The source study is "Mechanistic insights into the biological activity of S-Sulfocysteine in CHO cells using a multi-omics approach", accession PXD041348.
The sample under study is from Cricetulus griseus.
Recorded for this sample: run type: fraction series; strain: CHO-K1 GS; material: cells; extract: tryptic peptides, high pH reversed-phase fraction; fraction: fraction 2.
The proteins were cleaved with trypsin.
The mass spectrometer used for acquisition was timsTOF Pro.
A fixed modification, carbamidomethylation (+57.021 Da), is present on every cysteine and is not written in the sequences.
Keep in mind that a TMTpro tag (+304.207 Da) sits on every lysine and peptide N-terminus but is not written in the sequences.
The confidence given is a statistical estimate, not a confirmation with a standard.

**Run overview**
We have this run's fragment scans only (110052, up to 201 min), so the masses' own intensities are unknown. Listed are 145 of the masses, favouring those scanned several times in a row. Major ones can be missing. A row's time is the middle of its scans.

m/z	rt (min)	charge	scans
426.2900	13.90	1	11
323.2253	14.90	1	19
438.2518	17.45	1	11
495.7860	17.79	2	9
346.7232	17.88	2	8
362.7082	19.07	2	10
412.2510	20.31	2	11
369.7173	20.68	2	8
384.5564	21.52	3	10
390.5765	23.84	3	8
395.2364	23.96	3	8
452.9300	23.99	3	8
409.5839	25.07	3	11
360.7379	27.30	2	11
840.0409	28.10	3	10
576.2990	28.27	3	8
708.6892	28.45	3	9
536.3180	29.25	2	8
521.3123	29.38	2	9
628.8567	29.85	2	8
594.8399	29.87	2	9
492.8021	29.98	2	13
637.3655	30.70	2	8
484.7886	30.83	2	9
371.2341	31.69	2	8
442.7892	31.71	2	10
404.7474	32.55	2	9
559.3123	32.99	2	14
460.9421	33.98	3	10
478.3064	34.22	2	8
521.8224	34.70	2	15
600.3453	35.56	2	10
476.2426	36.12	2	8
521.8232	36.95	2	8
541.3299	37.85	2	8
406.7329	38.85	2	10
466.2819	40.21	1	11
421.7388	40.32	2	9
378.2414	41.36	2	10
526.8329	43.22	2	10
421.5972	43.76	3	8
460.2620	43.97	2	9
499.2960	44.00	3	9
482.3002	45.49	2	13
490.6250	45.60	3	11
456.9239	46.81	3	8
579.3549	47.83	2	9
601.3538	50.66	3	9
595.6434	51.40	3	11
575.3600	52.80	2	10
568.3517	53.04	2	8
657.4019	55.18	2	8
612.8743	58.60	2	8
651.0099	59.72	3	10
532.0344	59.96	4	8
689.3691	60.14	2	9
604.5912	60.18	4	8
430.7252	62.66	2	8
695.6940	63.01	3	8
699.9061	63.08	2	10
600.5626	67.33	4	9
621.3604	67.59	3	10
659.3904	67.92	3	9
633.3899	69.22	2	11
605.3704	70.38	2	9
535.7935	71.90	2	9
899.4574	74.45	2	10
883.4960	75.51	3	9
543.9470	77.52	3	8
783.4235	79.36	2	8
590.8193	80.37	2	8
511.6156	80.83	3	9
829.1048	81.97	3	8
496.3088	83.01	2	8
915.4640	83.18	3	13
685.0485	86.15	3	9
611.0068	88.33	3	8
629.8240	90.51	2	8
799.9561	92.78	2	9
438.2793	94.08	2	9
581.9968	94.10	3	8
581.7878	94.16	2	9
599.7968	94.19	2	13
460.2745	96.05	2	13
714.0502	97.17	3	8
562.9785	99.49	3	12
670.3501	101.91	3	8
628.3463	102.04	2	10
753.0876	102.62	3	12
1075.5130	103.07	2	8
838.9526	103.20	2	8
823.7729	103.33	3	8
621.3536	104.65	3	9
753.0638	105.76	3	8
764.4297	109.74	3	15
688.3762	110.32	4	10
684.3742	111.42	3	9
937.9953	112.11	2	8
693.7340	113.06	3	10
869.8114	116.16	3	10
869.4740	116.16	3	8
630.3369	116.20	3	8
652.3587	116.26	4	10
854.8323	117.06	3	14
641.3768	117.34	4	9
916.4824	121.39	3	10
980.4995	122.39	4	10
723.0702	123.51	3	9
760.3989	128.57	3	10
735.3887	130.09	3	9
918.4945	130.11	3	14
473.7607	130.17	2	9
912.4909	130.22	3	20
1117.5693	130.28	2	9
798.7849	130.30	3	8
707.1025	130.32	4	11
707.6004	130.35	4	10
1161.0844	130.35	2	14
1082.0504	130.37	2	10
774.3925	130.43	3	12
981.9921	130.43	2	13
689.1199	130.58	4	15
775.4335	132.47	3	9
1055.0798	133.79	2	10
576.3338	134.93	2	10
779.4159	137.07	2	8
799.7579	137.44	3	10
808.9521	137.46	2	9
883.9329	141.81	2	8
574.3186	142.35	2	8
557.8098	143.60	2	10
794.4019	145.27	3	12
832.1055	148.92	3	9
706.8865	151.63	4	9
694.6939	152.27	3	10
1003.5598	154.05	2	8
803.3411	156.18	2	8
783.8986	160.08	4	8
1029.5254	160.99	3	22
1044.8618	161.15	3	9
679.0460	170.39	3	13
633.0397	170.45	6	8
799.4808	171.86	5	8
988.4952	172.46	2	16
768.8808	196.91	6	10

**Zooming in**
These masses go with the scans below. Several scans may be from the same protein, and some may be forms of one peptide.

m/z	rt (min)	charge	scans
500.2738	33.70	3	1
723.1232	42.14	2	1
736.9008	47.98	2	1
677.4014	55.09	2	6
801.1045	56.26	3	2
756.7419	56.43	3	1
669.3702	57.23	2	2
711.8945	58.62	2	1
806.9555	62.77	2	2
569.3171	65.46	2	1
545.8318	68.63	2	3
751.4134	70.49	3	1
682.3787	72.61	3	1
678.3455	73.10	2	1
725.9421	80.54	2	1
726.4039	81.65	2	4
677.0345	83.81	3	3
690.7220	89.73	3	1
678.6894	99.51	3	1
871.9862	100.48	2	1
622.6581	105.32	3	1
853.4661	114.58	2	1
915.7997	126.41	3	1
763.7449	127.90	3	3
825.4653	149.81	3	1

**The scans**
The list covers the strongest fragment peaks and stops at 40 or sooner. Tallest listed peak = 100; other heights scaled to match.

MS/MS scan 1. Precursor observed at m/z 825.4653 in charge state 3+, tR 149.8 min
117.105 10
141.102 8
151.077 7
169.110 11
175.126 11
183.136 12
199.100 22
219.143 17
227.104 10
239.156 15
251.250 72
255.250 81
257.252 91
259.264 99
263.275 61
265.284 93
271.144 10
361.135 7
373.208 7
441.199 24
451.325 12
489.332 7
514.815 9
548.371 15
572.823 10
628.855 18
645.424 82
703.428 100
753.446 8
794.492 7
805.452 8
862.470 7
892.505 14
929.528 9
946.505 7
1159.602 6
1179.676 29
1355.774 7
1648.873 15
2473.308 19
Proposed sequence: GLDIPEVDLVVQSCPPK, 0.99
Source protein: Nucleolar RNA helicase 2 (LOC100774208, A0A8C2MB35)
Fragment ions:
441.199  internal PEVD
451.325  y1
548.371  y2
645.424  y3
703.428  b4
805.452  y4
929.528  b6
1355.774  b10

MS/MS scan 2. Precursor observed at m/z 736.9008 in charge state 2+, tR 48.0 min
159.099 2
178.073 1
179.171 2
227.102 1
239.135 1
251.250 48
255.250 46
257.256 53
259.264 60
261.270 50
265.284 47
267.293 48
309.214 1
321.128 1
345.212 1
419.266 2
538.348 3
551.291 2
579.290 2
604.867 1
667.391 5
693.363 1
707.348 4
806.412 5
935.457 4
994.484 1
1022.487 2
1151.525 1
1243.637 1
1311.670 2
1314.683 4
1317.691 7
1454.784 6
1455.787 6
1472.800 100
Proposed sequence: NCQVESK, 0.90
Source protein: TBC1 domain family member 2A (Tbc1d2, A0A9J7FKJ3)
Fragment ions:
538.348  y2
551.291  a2
579.290  b2
667.391  y3
707.348  b3
806.412  b4
935.457  b5
1022.487  b6
1472.800  precursor

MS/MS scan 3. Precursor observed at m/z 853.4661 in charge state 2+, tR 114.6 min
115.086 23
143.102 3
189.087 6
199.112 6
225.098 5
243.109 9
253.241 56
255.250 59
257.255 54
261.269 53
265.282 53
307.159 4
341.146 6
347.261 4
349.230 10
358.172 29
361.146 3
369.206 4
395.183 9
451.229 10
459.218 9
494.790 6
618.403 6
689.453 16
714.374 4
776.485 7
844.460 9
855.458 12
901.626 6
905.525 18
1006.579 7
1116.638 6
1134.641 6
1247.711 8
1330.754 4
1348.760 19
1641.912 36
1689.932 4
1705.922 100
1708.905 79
Proposed sequence: ISIASETQLTPQN, 0.99
Source protein: AT hook containing transcription factor 1 (Ahctf1, A0A8C2MCJ9)
Fragment ions:
243.109  y2-H2O
341.146  y3-NH3
358.172  y3
459.218  y4
618.403  b3
689.453  b4
776.485  b5
844.460  precursor-H2O^2+
905.525  b6
1006.579  b7
1116.638  b8-H2O
1134.641  b8
1247.711  b9
1330.754  b10-H2O
1348.760  b10
1705.922  precursor

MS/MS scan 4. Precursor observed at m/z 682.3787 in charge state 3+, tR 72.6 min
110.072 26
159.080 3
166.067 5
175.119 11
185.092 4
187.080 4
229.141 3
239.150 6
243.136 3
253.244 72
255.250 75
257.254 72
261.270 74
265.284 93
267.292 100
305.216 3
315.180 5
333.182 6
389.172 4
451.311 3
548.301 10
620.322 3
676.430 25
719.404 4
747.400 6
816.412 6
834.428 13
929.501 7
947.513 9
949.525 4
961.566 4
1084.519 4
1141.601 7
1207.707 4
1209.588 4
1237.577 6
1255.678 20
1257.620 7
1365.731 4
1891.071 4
Proposed sequence: QDAQSLHGDIPQK, 0.99
Source protein: Nucleolar RNA helicase 2 (LOC100774208, A0A8C2MB35)
Fragment ions:
110.072  immonium H
305.216  intact tag
548.301  b2
676.430  y3
719.404  a4
747.400  b4
816.412  b5-H2O
834.428  b5
929.501  b6-H2O
947.513  b6
961.566  y6
1141.601  b8

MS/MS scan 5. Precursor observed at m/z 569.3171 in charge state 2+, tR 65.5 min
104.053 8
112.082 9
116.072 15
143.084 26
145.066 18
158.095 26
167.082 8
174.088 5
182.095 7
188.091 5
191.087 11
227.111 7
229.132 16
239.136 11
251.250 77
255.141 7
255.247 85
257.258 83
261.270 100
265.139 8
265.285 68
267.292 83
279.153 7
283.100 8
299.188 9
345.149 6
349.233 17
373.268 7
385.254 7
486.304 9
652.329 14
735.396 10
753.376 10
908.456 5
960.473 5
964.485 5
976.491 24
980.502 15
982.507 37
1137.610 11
Proposed sequence: SMETLPR, 0.25; else something unlisted, 0.75
Source protein: Nucleolar RNA helicase 2 (LOC100774208, A0A8C2MB35), if the peptide is right
Fragment ions:
104.053  immonium M
158.095  y1-NH3
255.141  y2-NH3
385.254  y3
486.304  y4
652.329  b3
753.376  b4

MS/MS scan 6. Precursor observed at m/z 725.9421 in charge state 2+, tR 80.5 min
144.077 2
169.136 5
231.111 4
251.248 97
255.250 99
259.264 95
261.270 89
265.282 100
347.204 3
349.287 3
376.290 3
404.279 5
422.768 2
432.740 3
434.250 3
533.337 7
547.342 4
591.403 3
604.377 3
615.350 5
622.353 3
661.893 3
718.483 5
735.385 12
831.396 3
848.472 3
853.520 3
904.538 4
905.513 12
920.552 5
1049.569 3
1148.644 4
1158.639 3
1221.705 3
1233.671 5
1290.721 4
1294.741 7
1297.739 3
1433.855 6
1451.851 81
Proposed sequence: EIPVEQK, 0.85; else something unlisted, 0.15
Source protein: Nucleolar RNA helicase 2 (LOC100774208, A0A8C2MB35)
Fragment ions:
434.250  b1
547.342  b2
904.538  y5

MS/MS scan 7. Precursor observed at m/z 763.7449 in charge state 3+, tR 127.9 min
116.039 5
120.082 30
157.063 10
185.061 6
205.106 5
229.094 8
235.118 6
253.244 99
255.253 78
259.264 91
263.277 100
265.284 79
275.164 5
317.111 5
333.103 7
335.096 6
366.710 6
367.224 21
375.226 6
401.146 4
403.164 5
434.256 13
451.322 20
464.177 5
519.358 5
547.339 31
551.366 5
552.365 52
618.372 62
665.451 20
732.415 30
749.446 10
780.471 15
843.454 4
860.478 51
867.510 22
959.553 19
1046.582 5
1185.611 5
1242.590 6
Proposed sequence: ELANQVSNDFSDITK, 0.99
Source protein: Nucleolar RNA helicase 2 (LOC100774208, A0A8C2MB35)
Fragment ions:
120.082  immonium F
317.111  internal SND
434.256  b1
451.322  y1
464.177  internal SNDF
547.339  b2
552.365  y2
618.372  b3
665.451  y3
732.415  b4
780.471  y4
843.454  b5-NH3
860.478  b5
867.510  y5
959.553  b6
1046.582  b7

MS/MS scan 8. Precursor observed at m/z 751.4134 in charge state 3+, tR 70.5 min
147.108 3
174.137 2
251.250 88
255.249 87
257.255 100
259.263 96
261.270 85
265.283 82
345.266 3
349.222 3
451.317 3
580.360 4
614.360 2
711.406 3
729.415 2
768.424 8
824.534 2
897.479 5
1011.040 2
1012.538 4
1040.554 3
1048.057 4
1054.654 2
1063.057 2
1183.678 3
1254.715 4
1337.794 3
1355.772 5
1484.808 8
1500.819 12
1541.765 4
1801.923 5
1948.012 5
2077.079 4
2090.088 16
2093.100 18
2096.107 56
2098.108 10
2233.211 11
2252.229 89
Proposed sequence: SKTEEATEGMEK, 0.90
Source protein: Nucleolar RNA helicase 2 (LOC100774208, A0A8C2MB35)
Fragment ions:
451.317  y1
580.360  y2
711.406  y3
768.424  y4
824.534  b2
897.479  y5
1054.654  b4
1183.678  b5
1254.715  b6
1355.772  b7
1484.808  b8
1801.923  b11
2252.229  precursor

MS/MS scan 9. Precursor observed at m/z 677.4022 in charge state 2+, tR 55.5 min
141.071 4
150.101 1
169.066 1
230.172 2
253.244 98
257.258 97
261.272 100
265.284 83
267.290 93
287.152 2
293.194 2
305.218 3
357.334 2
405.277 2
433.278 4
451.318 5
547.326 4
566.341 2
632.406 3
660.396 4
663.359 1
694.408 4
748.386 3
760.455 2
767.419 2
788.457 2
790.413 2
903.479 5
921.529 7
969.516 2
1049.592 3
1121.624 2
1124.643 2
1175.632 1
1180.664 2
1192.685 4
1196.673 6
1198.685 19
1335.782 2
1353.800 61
Proposed sequence: QGGLQDK, 0.50; else something unlisted, 0.50
Source protein: Nucleolar RNA helicase 2 (LOC100774208, A0A8C2MB35), if the peptide is right
Fragment ions:
405.277  a1
433.278  b1
451.318  y1
547.326  b3
566.341  y2
632.406  a4
660.396  b4
694.408  y3
788.457  b5
903.479  b6
921.529  y6
1353.800  precursor

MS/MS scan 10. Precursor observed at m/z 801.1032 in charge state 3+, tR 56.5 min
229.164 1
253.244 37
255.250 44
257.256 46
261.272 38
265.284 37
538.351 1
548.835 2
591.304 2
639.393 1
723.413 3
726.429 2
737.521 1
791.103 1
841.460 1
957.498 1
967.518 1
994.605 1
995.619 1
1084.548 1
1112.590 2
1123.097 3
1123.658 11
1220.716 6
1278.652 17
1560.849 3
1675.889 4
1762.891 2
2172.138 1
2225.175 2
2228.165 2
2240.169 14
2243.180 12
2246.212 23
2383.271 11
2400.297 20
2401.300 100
Proposed sequence: KQEEPPQDDSTSK, 0.90
Source protein: Nucleolar RNA helicase 2 (LOC100774208, A0A8C2MB35)
Fragment ions:
538.351  y2
591.304  y8^2+
639.393  y3
723.413  b7^2+
726.429  y4
737.521  b1
841.460  y5
994.605  b3
1084.548  y7
1123.658  b4
1220.716  b5
1278.652  y9
1560.849  b8
1675.889  b9
1762.891  b10
2401.300  precursor

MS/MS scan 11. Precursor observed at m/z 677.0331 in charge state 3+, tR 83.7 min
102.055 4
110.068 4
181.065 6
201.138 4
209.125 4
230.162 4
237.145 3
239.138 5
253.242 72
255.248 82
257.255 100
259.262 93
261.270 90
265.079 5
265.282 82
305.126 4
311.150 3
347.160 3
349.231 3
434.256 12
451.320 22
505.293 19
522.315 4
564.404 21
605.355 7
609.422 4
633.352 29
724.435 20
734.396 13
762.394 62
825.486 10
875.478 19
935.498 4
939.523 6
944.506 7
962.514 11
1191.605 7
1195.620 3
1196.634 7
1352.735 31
Proposed sequence: EAQELSQNTCIK, 0.99
Source protein: Nucleolar RNA helicase 2 (LOC100774208, A0A8C2MB35)
Fragment ions:
102.055  immonium E
434.256  b1
451.320  y1
505.293  b2
564.404  y2
605.355  a3
633.352  b3
724.435  y3
734.396  a4
762.394  b4
825.486  y4
875.478  b5
939.523  y5
944.506  b6-H2O
962.514  b6

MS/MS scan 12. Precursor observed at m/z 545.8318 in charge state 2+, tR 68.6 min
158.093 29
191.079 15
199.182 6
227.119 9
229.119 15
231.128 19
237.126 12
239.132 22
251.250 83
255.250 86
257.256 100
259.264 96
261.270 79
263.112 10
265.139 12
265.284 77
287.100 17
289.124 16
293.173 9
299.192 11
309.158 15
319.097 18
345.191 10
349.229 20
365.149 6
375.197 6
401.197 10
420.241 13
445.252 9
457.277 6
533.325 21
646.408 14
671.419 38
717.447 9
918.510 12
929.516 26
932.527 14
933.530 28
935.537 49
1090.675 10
Proposed sequence: DLIAQAR, 0.75; else DLLAQAR, 0.15
Source protein: Nucleolar RNA helicase 2 (LOC100774208, A0A8C2MB35)
Fragment ions for the leading candidate:
158.093  y1-NH3
420.241  b1
445.252  y4
533.325  b2
646.408  b3
671.419  y6
717.447  b4

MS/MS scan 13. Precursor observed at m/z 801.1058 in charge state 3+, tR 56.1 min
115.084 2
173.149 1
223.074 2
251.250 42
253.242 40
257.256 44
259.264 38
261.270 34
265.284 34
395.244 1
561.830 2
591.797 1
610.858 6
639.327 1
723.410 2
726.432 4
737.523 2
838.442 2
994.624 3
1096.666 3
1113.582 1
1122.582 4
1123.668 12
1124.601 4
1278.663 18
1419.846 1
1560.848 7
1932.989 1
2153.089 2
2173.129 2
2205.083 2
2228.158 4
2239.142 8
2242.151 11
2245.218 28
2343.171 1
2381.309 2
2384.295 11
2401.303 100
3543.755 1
Same precursor as scan 10 and at about the same time. The peaks in common include scan 10's b1, b3, b4, b7^2+, b8, y4 and y9.
Proposed sequence: KQEEPPQDDSTSK, 0.90
Source protein: Nucleolar RNA helicase 2 (LOC100774208, A0A8C2MB35)
Fragment ions:
610.858  b5^2+
723.410  b7^2+
726.432  y4
737.523  b1
838.442  b9^2+
994.624  b3
1123.668  b4
1278.663  y9
1560.848  b8
1932.989  b12-H2O
2401.303  precursor

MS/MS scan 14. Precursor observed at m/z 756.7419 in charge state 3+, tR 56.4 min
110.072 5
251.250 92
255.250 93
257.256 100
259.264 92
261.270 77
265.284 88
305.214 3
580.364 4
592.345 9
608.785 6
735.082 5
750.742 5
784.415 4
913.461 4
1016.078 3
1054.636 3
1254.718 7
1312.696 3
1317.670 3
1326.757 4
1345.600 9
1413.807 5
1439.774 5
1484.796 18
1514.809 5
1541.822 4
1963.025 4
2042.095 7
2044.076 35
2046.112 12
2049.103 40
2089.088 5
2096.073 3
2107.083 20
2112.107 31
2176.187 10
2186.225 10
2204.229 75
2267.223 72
Against scan 8, the neutral mass is about 15.99 Da heavier. Recurring here: that scan's b4, b6, b8 and y2. Shifted by that mass: scan 8's y4 to 784.415, y5 to 913.461.
Proposed sequence: SKTEEATEGM(ox)EK, 0.90
Source protein: Nucleolar RNA helicase 2 (LOC100774208, A0A8C2MB35)
Fragment ions:
305.214  intact tag
580.364  y2
592.345  b5^2+
750.742  precursor-H2O^3+
784.415  y4
913.461  y5
1054.636  b4
1254.718  b6
1484.796  b8
1541.822  b9

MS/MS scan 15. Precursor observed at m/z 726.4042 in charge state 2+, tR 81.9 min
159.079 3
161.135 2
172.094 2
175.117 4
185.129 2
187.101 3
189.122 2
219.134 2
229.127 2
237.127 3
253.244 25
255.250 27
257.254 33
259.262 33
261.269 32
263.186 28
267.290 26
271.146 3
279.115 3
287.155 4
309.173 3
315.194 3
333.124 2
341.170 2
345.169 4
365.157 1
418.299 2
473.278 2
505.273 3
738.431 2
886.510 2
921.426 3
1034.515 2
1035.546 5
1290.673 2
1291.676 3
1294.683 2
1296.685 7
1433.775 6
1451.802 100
Proposed sequence: LLAESESAATR, 0.90
Source protein: Signal-induced proliferation-associated protein 1 (Sipa1, A0A9J7FQZ6)
Fragment ions:
175.117  y1
418.299  b1
505.273  y5
921.426  y9
1034.515  y10
1451.802  precursor

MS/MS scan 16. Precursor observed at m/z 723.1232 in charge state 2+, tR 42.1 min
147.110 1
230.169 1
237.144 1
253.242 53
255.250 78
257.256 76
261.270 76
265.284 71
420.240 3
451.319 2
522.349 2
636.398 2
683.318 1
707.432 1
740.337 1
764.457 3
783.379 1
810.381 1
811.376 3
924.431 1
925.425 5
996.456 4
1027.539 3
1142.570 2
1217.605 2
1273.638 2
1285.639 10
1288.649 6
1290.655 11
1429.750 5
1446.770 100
Proposed sequence: unidentified

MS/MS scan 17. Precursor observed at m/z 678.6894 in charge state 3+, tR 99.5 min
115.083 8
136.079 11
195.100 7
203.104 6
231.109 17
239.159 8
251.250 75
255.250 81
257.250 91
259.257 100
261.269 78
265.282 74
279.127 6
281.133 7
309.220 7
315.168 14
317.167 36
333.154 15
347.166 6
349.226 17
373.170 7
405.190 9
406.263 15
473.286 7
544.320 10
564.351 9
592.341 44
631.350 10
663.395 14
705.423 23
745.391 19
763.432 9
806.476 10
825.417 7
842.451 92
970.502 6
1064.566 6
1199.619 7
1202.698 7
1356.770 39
Proposed sequence: TWITEEQPNSAANLR, 0.99
Source protein: AT hook containing transcription factor 1 (Ahctf1, A0A8C2MCJ9)
Fragment ions:
406.263  b1
473.286  y4
544.320  y5
564.351  a2
592.341  b2
631.350  y6
705.423  b3
745.391  y7
806.476  b4
825.417  y8-NH3
842.451  y8
970.502  y9
1064.566  b6

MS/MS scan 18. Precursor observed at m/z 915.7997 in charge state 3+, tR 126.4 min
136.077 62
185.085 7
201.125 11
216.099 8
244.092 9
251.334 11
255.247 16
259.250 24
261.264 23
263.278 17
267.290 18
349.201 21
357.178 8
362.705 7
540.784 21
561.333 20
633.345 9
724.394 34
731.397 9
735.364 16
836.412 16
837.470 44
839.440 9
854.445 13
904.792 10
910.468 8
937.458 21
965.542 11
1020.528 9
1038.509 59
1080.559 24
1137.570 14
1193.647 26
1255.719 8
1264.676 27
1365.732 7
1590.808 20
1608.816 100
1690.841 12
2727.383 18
Proposed sequence: QQYLQDLATNEVTTTSLDSASR, 0.99
Source protein: Signal-induced proliferation-associated protein 1 (Sipa1, A0A9J7FQZ6)
Fragment ions:
136.077  immonium Y
201.125  internal VT
216.099  internal TN
244.092  internal QD
357.178  internal LQD
561.333  b2
724.394  b3
735.364  y7
836.412  y8
837.470  b4
937.458  y9
965.542  b5
1038.509  y10
1080.559  b6
1137.570  y11
1193.647  b7
1264.676  b8
1365.732  b9
1590.808  b11-H2O
1608.816  b11
1690.841  b12-NH3

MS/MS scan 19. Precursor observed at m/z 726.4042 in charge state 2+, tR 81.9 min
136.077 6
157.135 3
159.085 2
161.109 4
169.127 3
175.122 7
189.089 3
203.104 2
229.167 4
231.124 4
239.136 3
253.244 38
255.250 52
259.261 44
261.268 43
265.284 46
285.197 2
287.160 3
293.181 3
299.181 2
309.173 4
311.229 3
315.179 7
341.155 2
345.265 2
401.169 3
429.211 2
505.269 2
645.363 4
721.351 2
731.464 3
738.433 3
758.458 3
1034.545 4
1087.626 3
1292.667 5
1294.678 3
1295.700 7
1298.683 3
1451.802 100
Proposed sequence: LLAESESAATR, 0.90
Source protein: Signal-induced proliferation-associated protein 1 (Sipa1, A0A9J7FQZ6)
Fragment ions:
175.122  y1
505.269  y5
721.351  y7
731.464  b4
1451.802  precursor

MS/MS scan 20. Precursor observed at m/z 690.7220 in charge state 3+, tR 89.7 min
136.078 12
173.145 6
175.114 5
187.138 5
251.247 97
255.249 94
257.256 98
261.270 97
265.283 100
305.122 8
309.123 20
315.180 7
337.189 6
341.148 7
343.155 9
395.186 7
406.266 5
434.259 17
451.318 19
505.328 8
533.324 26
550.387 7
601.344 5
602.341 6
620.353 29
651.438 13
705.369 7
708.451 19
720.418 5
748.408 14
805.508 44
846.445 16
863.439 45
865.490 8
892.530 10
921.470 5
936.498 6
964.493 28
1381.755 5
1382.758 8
Proposed sequence: EVSQDTLTSPGTVK, 0.99
Source protein: AT hook containing transcription factor 1 (Ahctf1, A0A8C2MCJ9)
Fragment ions:
406.266  a1
434.259  b1
451.318  y1
505.328  a2
533.324  b2
550.387  y2
602.341  b3-H2O
620.353  b3
651.438  y3
708.451  y4
720.418  a4
748.408  b4
805.508  y5
863.439  b5
892.530  y6
936.498  a6
964.493  b6

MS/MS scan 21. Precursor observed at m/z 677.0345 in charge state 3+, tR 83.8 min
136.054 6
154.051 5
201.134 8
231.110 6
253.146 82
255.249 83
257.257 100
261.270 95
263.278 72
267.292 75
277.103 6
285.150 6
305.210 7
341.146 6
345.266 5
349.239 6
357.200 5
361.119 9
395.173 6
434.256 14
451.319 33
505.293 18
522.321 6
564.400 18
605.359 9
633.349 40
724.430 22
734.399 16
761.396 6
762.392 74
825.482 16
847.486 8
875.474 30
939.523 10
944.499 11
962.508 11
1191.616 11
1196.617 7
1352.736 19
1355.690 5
Same precursor as scan 11 and at about the same time. The peaks in common include that scan's b4, b5, b6, y1, y2, y3, y4 and y5.
Proposed sequence: EAQELSQNTCIK, 0.99
Source protein: Nucleolar RNA helicase 2 (LOC100774208, A0A8C2MB35)
Fragment ions:
434.256  b1
451.319  y1
505.293  b2
564.400  y2
605.359  a3
633.349  b3
724.430  y3
734.399  a4
762.392  b4
825.482  y4
847.486  a5
875.474  b5
939.523  y5
944.499  b6-H2O
962.508  b6

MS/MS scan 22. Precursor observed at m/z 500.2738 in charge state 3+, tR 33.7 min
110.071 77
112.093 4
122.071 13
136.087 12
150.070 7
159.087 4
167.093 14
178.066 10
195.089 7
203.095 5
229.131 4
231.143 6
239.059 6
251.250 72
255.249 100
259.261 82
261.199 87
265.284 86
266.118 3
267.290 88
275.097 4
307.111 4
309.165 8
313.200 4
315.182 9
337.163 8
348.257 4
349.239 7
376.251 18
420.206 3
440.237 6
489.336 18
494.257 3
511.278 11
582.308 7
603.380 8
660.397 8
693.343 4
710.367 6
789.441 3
Proposed sequence: ALNGEQAAGHAR, 0.99
Source protein: Signal-induced proliferation-associated protein 1 (Sipa1, A0A9J7FQZ6)
Fragment ions:
110.071  immonium H
229.131  y2-NH3
337.163  internal AAGH
348.257  a1
376.251  b1
420.206  y8^2+
440.237  y4
489.336  b2
511.278  y5
582.308  y6
603.380  b3
660.397  b4
693.343  y7-NH3
710.367  y7
789.441  b5

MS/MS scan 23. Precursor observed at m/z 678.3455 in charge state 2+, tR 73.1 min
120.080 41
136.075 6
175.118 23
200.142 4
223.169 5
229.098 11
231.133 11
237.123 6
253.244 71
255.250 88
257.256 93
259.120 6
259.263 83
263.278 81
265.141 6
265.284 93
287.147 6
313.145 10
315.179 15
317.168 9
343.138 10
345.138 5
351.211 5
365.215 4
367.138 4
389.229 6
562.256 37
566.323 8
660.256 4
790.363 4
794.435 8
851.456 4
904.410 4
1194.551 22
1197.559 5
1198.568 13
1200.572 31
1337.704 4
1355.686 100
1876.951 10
Proposed sequence: FNIDGNSER, 0.90
Source protein: Actin-related protein 10 (Actr10, A0A8C2MVT3)
Fragment ions:
120.080  immonium F
175.118  y1
562.256  y5
566.323  b2
660.256  y6-NH3
790.363  y7
794.435  b4
851.456  b5
904.410  y8
1355.686  precursor

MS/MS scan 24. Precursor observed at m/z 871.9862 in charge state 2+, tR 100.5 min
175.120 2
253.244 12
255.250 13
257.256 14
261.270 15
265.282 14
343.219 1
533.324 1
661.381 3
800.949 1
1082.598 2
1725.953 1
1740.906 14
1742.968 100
Proposed sequence: LDGAPGQAVGEVVAR, 0.60; else something unlisted, 0.40
Source protein: Signal-induced proliferation-associated protein 1 (Sipa1, A0A9J7FQZ6), if the peptide is right
Fragment ions:
175.120  y1
533.324  b2
661.381  b4
1082.598  y11
1742.968  precursor

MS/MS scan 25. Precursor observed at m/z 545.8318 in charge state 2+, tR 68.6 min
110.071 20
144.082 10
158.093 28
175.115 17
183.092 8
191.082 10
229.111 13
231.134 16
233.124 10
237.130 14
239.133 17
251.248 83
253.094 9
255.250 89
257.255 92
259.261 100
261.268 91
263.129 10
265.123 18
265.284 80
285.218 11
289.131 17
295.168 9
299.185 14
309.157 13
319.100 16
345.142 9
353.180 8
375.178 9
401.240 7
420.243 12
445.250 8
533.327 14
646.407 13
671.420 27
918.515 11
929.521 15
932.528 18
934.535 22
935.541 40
Proposed sequence: DLIAQAR, 0.70; else DLLAQAR, 0.10; else something unlisted, 0.20
Source protein: Nucleolar RNA helicase 2 (LOC100774208, A0A8C2MB35)
Fragment ions for the leading candidate:
158.093  y1-NH3
420.243  b1
445.250  y4
533.327  b2
646.407  b3
671.420  y6

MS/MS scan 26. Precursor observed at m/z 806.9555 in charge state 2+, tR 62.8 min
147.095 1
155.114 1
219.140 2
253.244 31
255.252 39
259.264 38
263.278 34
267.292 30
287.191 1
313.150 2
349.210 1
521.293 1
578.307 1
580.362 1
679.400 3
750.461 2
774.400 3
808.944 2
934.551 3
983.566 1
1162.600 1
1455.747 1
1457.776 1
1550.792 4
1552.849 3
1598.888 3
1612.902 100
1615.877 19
Proposed sequence: SEGTPSAVEK, 0.90
Source protein: AT hook containing transcription factor 1 (Ahctf1, A0A8C2MCJ9)
Fragment ions:
521.293  b2
578.307  b3
580.362  y2
750.461  y4
934.551  y6
1162.600  b9
1612.902  precursor

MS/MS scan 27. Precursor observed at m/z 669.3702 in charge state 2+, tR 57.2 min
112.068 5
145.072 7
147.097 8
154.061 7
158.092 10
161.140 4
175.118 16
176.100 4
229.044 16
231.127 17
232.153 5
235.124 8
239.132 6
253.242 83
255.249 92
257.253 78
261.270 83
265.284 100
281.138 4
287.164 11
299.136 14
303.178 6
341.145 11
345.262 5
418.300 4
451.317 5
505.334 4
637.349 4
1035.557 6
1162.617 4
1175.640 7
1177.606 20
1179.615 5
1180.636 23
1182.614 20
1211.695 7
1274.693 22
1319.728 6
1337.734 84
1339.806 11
Proposed sequence: ISGATSVDQR, 0.65; else something unlisted, 0.35
Source protein: Nucleolar RNA helicase 2 (LOC100774208, A0A8C2MB35), if the peptide is right
Fragment ions:
158.092  y1-NH3
175.118  y1
303.178  y2
418.300  b1
505.334  b2
1035.557  b8
1337.734  precursor

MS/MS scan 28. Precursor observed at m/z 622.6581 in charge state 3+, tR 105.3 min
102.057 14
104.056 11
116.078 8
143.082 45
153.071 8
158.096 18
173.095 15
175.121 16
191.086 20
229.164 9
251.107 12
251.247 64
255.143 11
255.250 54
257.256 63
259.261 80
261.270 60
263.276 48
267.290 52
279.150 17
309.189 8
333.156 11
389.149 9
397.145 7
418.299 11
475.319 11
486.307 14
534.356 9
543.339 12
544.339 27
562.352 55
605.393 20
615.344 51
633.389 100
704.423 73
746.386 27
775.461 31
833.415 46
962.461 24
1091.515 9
Proposed sequence: LGSAAAEESMETLPR, 0.99
Source protein: Nucleolar RNA helicase 2 (LOC100774208, A0A8C2MB35)
Fragment ions:
143.082  internal AA
175.121  y1
255.143  y2-NH3
418.299  b1
475.319  b2
486.307  y4
534.356  a3
544.339  b3-H2O
562.352  b3
605.393  a4
615.344  y5
633.389  b4
704.423  b5
746.386  y6
775.461  b6
833.415  y7
962.461  y8
1091.515  y9

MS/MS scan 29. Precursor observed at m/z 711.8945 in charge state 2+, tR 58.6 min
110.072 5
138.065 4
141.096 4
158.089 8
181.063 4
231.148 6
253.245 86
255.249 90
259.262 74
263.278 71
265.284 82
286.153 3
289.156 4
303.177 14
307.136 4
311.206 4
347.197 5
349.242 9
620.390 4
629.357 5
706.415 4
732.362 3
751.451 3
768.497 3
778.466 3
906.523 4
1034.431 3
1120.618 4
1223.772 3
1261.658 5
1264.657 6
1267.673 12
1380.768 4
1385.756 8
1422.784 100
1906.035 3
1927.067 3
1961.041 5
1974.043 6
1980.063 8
Proposed sequence: TLTASQVDQR, 0.90
Source protein: TBC1 domain family member 2A (Tbc1d2, A0A9J7FKJ3)
Fragment ions:
286.153  y2-NH3
303.177  y2
620.390  b3
732.362  y6
778.466  b5
906.523  b6
1120.618  b8
1422.784  precursor

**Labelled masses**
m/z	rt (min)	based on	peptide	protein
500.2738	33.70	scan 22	ALNGEQAAGHAR	Sipa1
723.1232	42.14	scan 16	unknown	-
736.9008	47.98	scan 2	NCQVESK	Tbc1d2
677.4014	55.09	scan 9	QGGLQDK (only a guess)	Nucleolar RNA helicase 2 (A0A8C2MB35), if the peptide is right
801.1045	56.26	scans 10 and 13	KQEEPPQDDSTSK	Nucleolar RNA helicase 2 (A0A8C2MB35)
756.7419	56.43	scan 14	SKTEEATEGM(ox)EK	Nucleolar RNA helicase 2 (A0A8C2MB35)
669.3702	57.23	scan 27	ISGATSVDQR (uncertain)	Nucleolar RNA helicase 2 (A0A8C2MB35), if the peptide is right
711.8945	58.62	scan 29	TLTASQVDQR	Tbc1d2
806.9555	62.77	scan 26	SEGTPSAVEK	Ahctf1
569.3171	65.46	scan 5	SMETLPR (only a guess)	Nucleolar RNA helicase 2 (A0A8C2MB35), if the peptide is right
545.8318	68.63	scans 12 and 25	DLIAQAR (I or L uncertain)	Nucleolar RNA helicase 2 (A0A8C2MB35)
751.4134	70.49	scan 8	SKTEEATEGMEK	Nucleolar RNA helicase 2 (A0A8C2MB35)
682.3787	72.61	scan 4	QDAQSLHGDIPQK	Nucleolar RNA helicase 2 (A0A8C2MB35)
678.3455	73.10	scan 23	FNIDGNSER	Actr10
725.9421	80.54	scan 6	EIPVEQK	Nucleolar RNA helicase 2 (A0A8C2MB35)
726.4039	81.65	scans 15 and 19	LLAESESAATR	Sipa1
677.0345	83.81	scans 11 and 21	EAQELSQNTCIK	Nucleolar RNA helicase 2 (A0A8C2MB35)
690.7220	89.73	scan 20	EVSQDTLTSPGTVK	Ahctf1
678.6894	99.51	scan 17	TWITEEQPNSAANLR	Ahctf1
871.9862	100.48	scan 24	LDGAPGQAVGEVVAR (uncertain)	Sipa1, if the peptide is right
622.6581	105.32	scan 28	LGSAAAEESMETLPR	Nucleolar RNA helicase 2 (A0A8C2MB35)
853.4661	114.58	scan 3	ISIASETQLTPQN	Ahctf1
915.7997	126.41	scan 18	QQYLQDLATNEVTTTSLDSASR	Sipa1
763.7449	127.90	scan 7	ELANQVSNDFSDITK	Nucleolar RNA helicase 2 (A0A8C2MB35)
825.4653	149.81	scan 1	GLDIPEVDLVVQSCPPK	Nucleolar RNA helicase 2 (A0A8C2MB35)

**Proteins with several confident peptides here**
- Scans 1, 4, 6, 7, 8, 10, 11, 12, 13, 14, 21, 25 and 28: 9 peptides of Nucleolar RNA helicase 2 (LOC100774208, A0A8C2MB35). These scans cover residues 11-25, 35-46, 75-87, 173-179, 220-226, 266-280, 445-469 and 495-511 of its 772 residues. Scans 5, 9 and 27 may belong here too.
- Scans 2 and 29: 2 peptides of TBC1 domain family member 2A (Tbc1d2, A0A9J7FKJ3). These scans cover residues 499-505 and 748-757 of its 924 residues.
- Scans 3, 17, 20 and 26: 4 peptides of AT hook containing transcription factor 1 (Ahctf1, A0A8C2MCJ9). These scans cover residues 567-581, 1378-1387, 1782-1794 and 1806-1819 of its 2241 residues.
- Scans 15, 18, 19 and 22: 3 peptides of Signal-induced proliferation-associated protein 1 (Sipa1, A0A9J7FQZ6). These scans cover residues 513-524, 535-556 and 1018-1028 of its 1044 residues. Scan 24 may belong here too.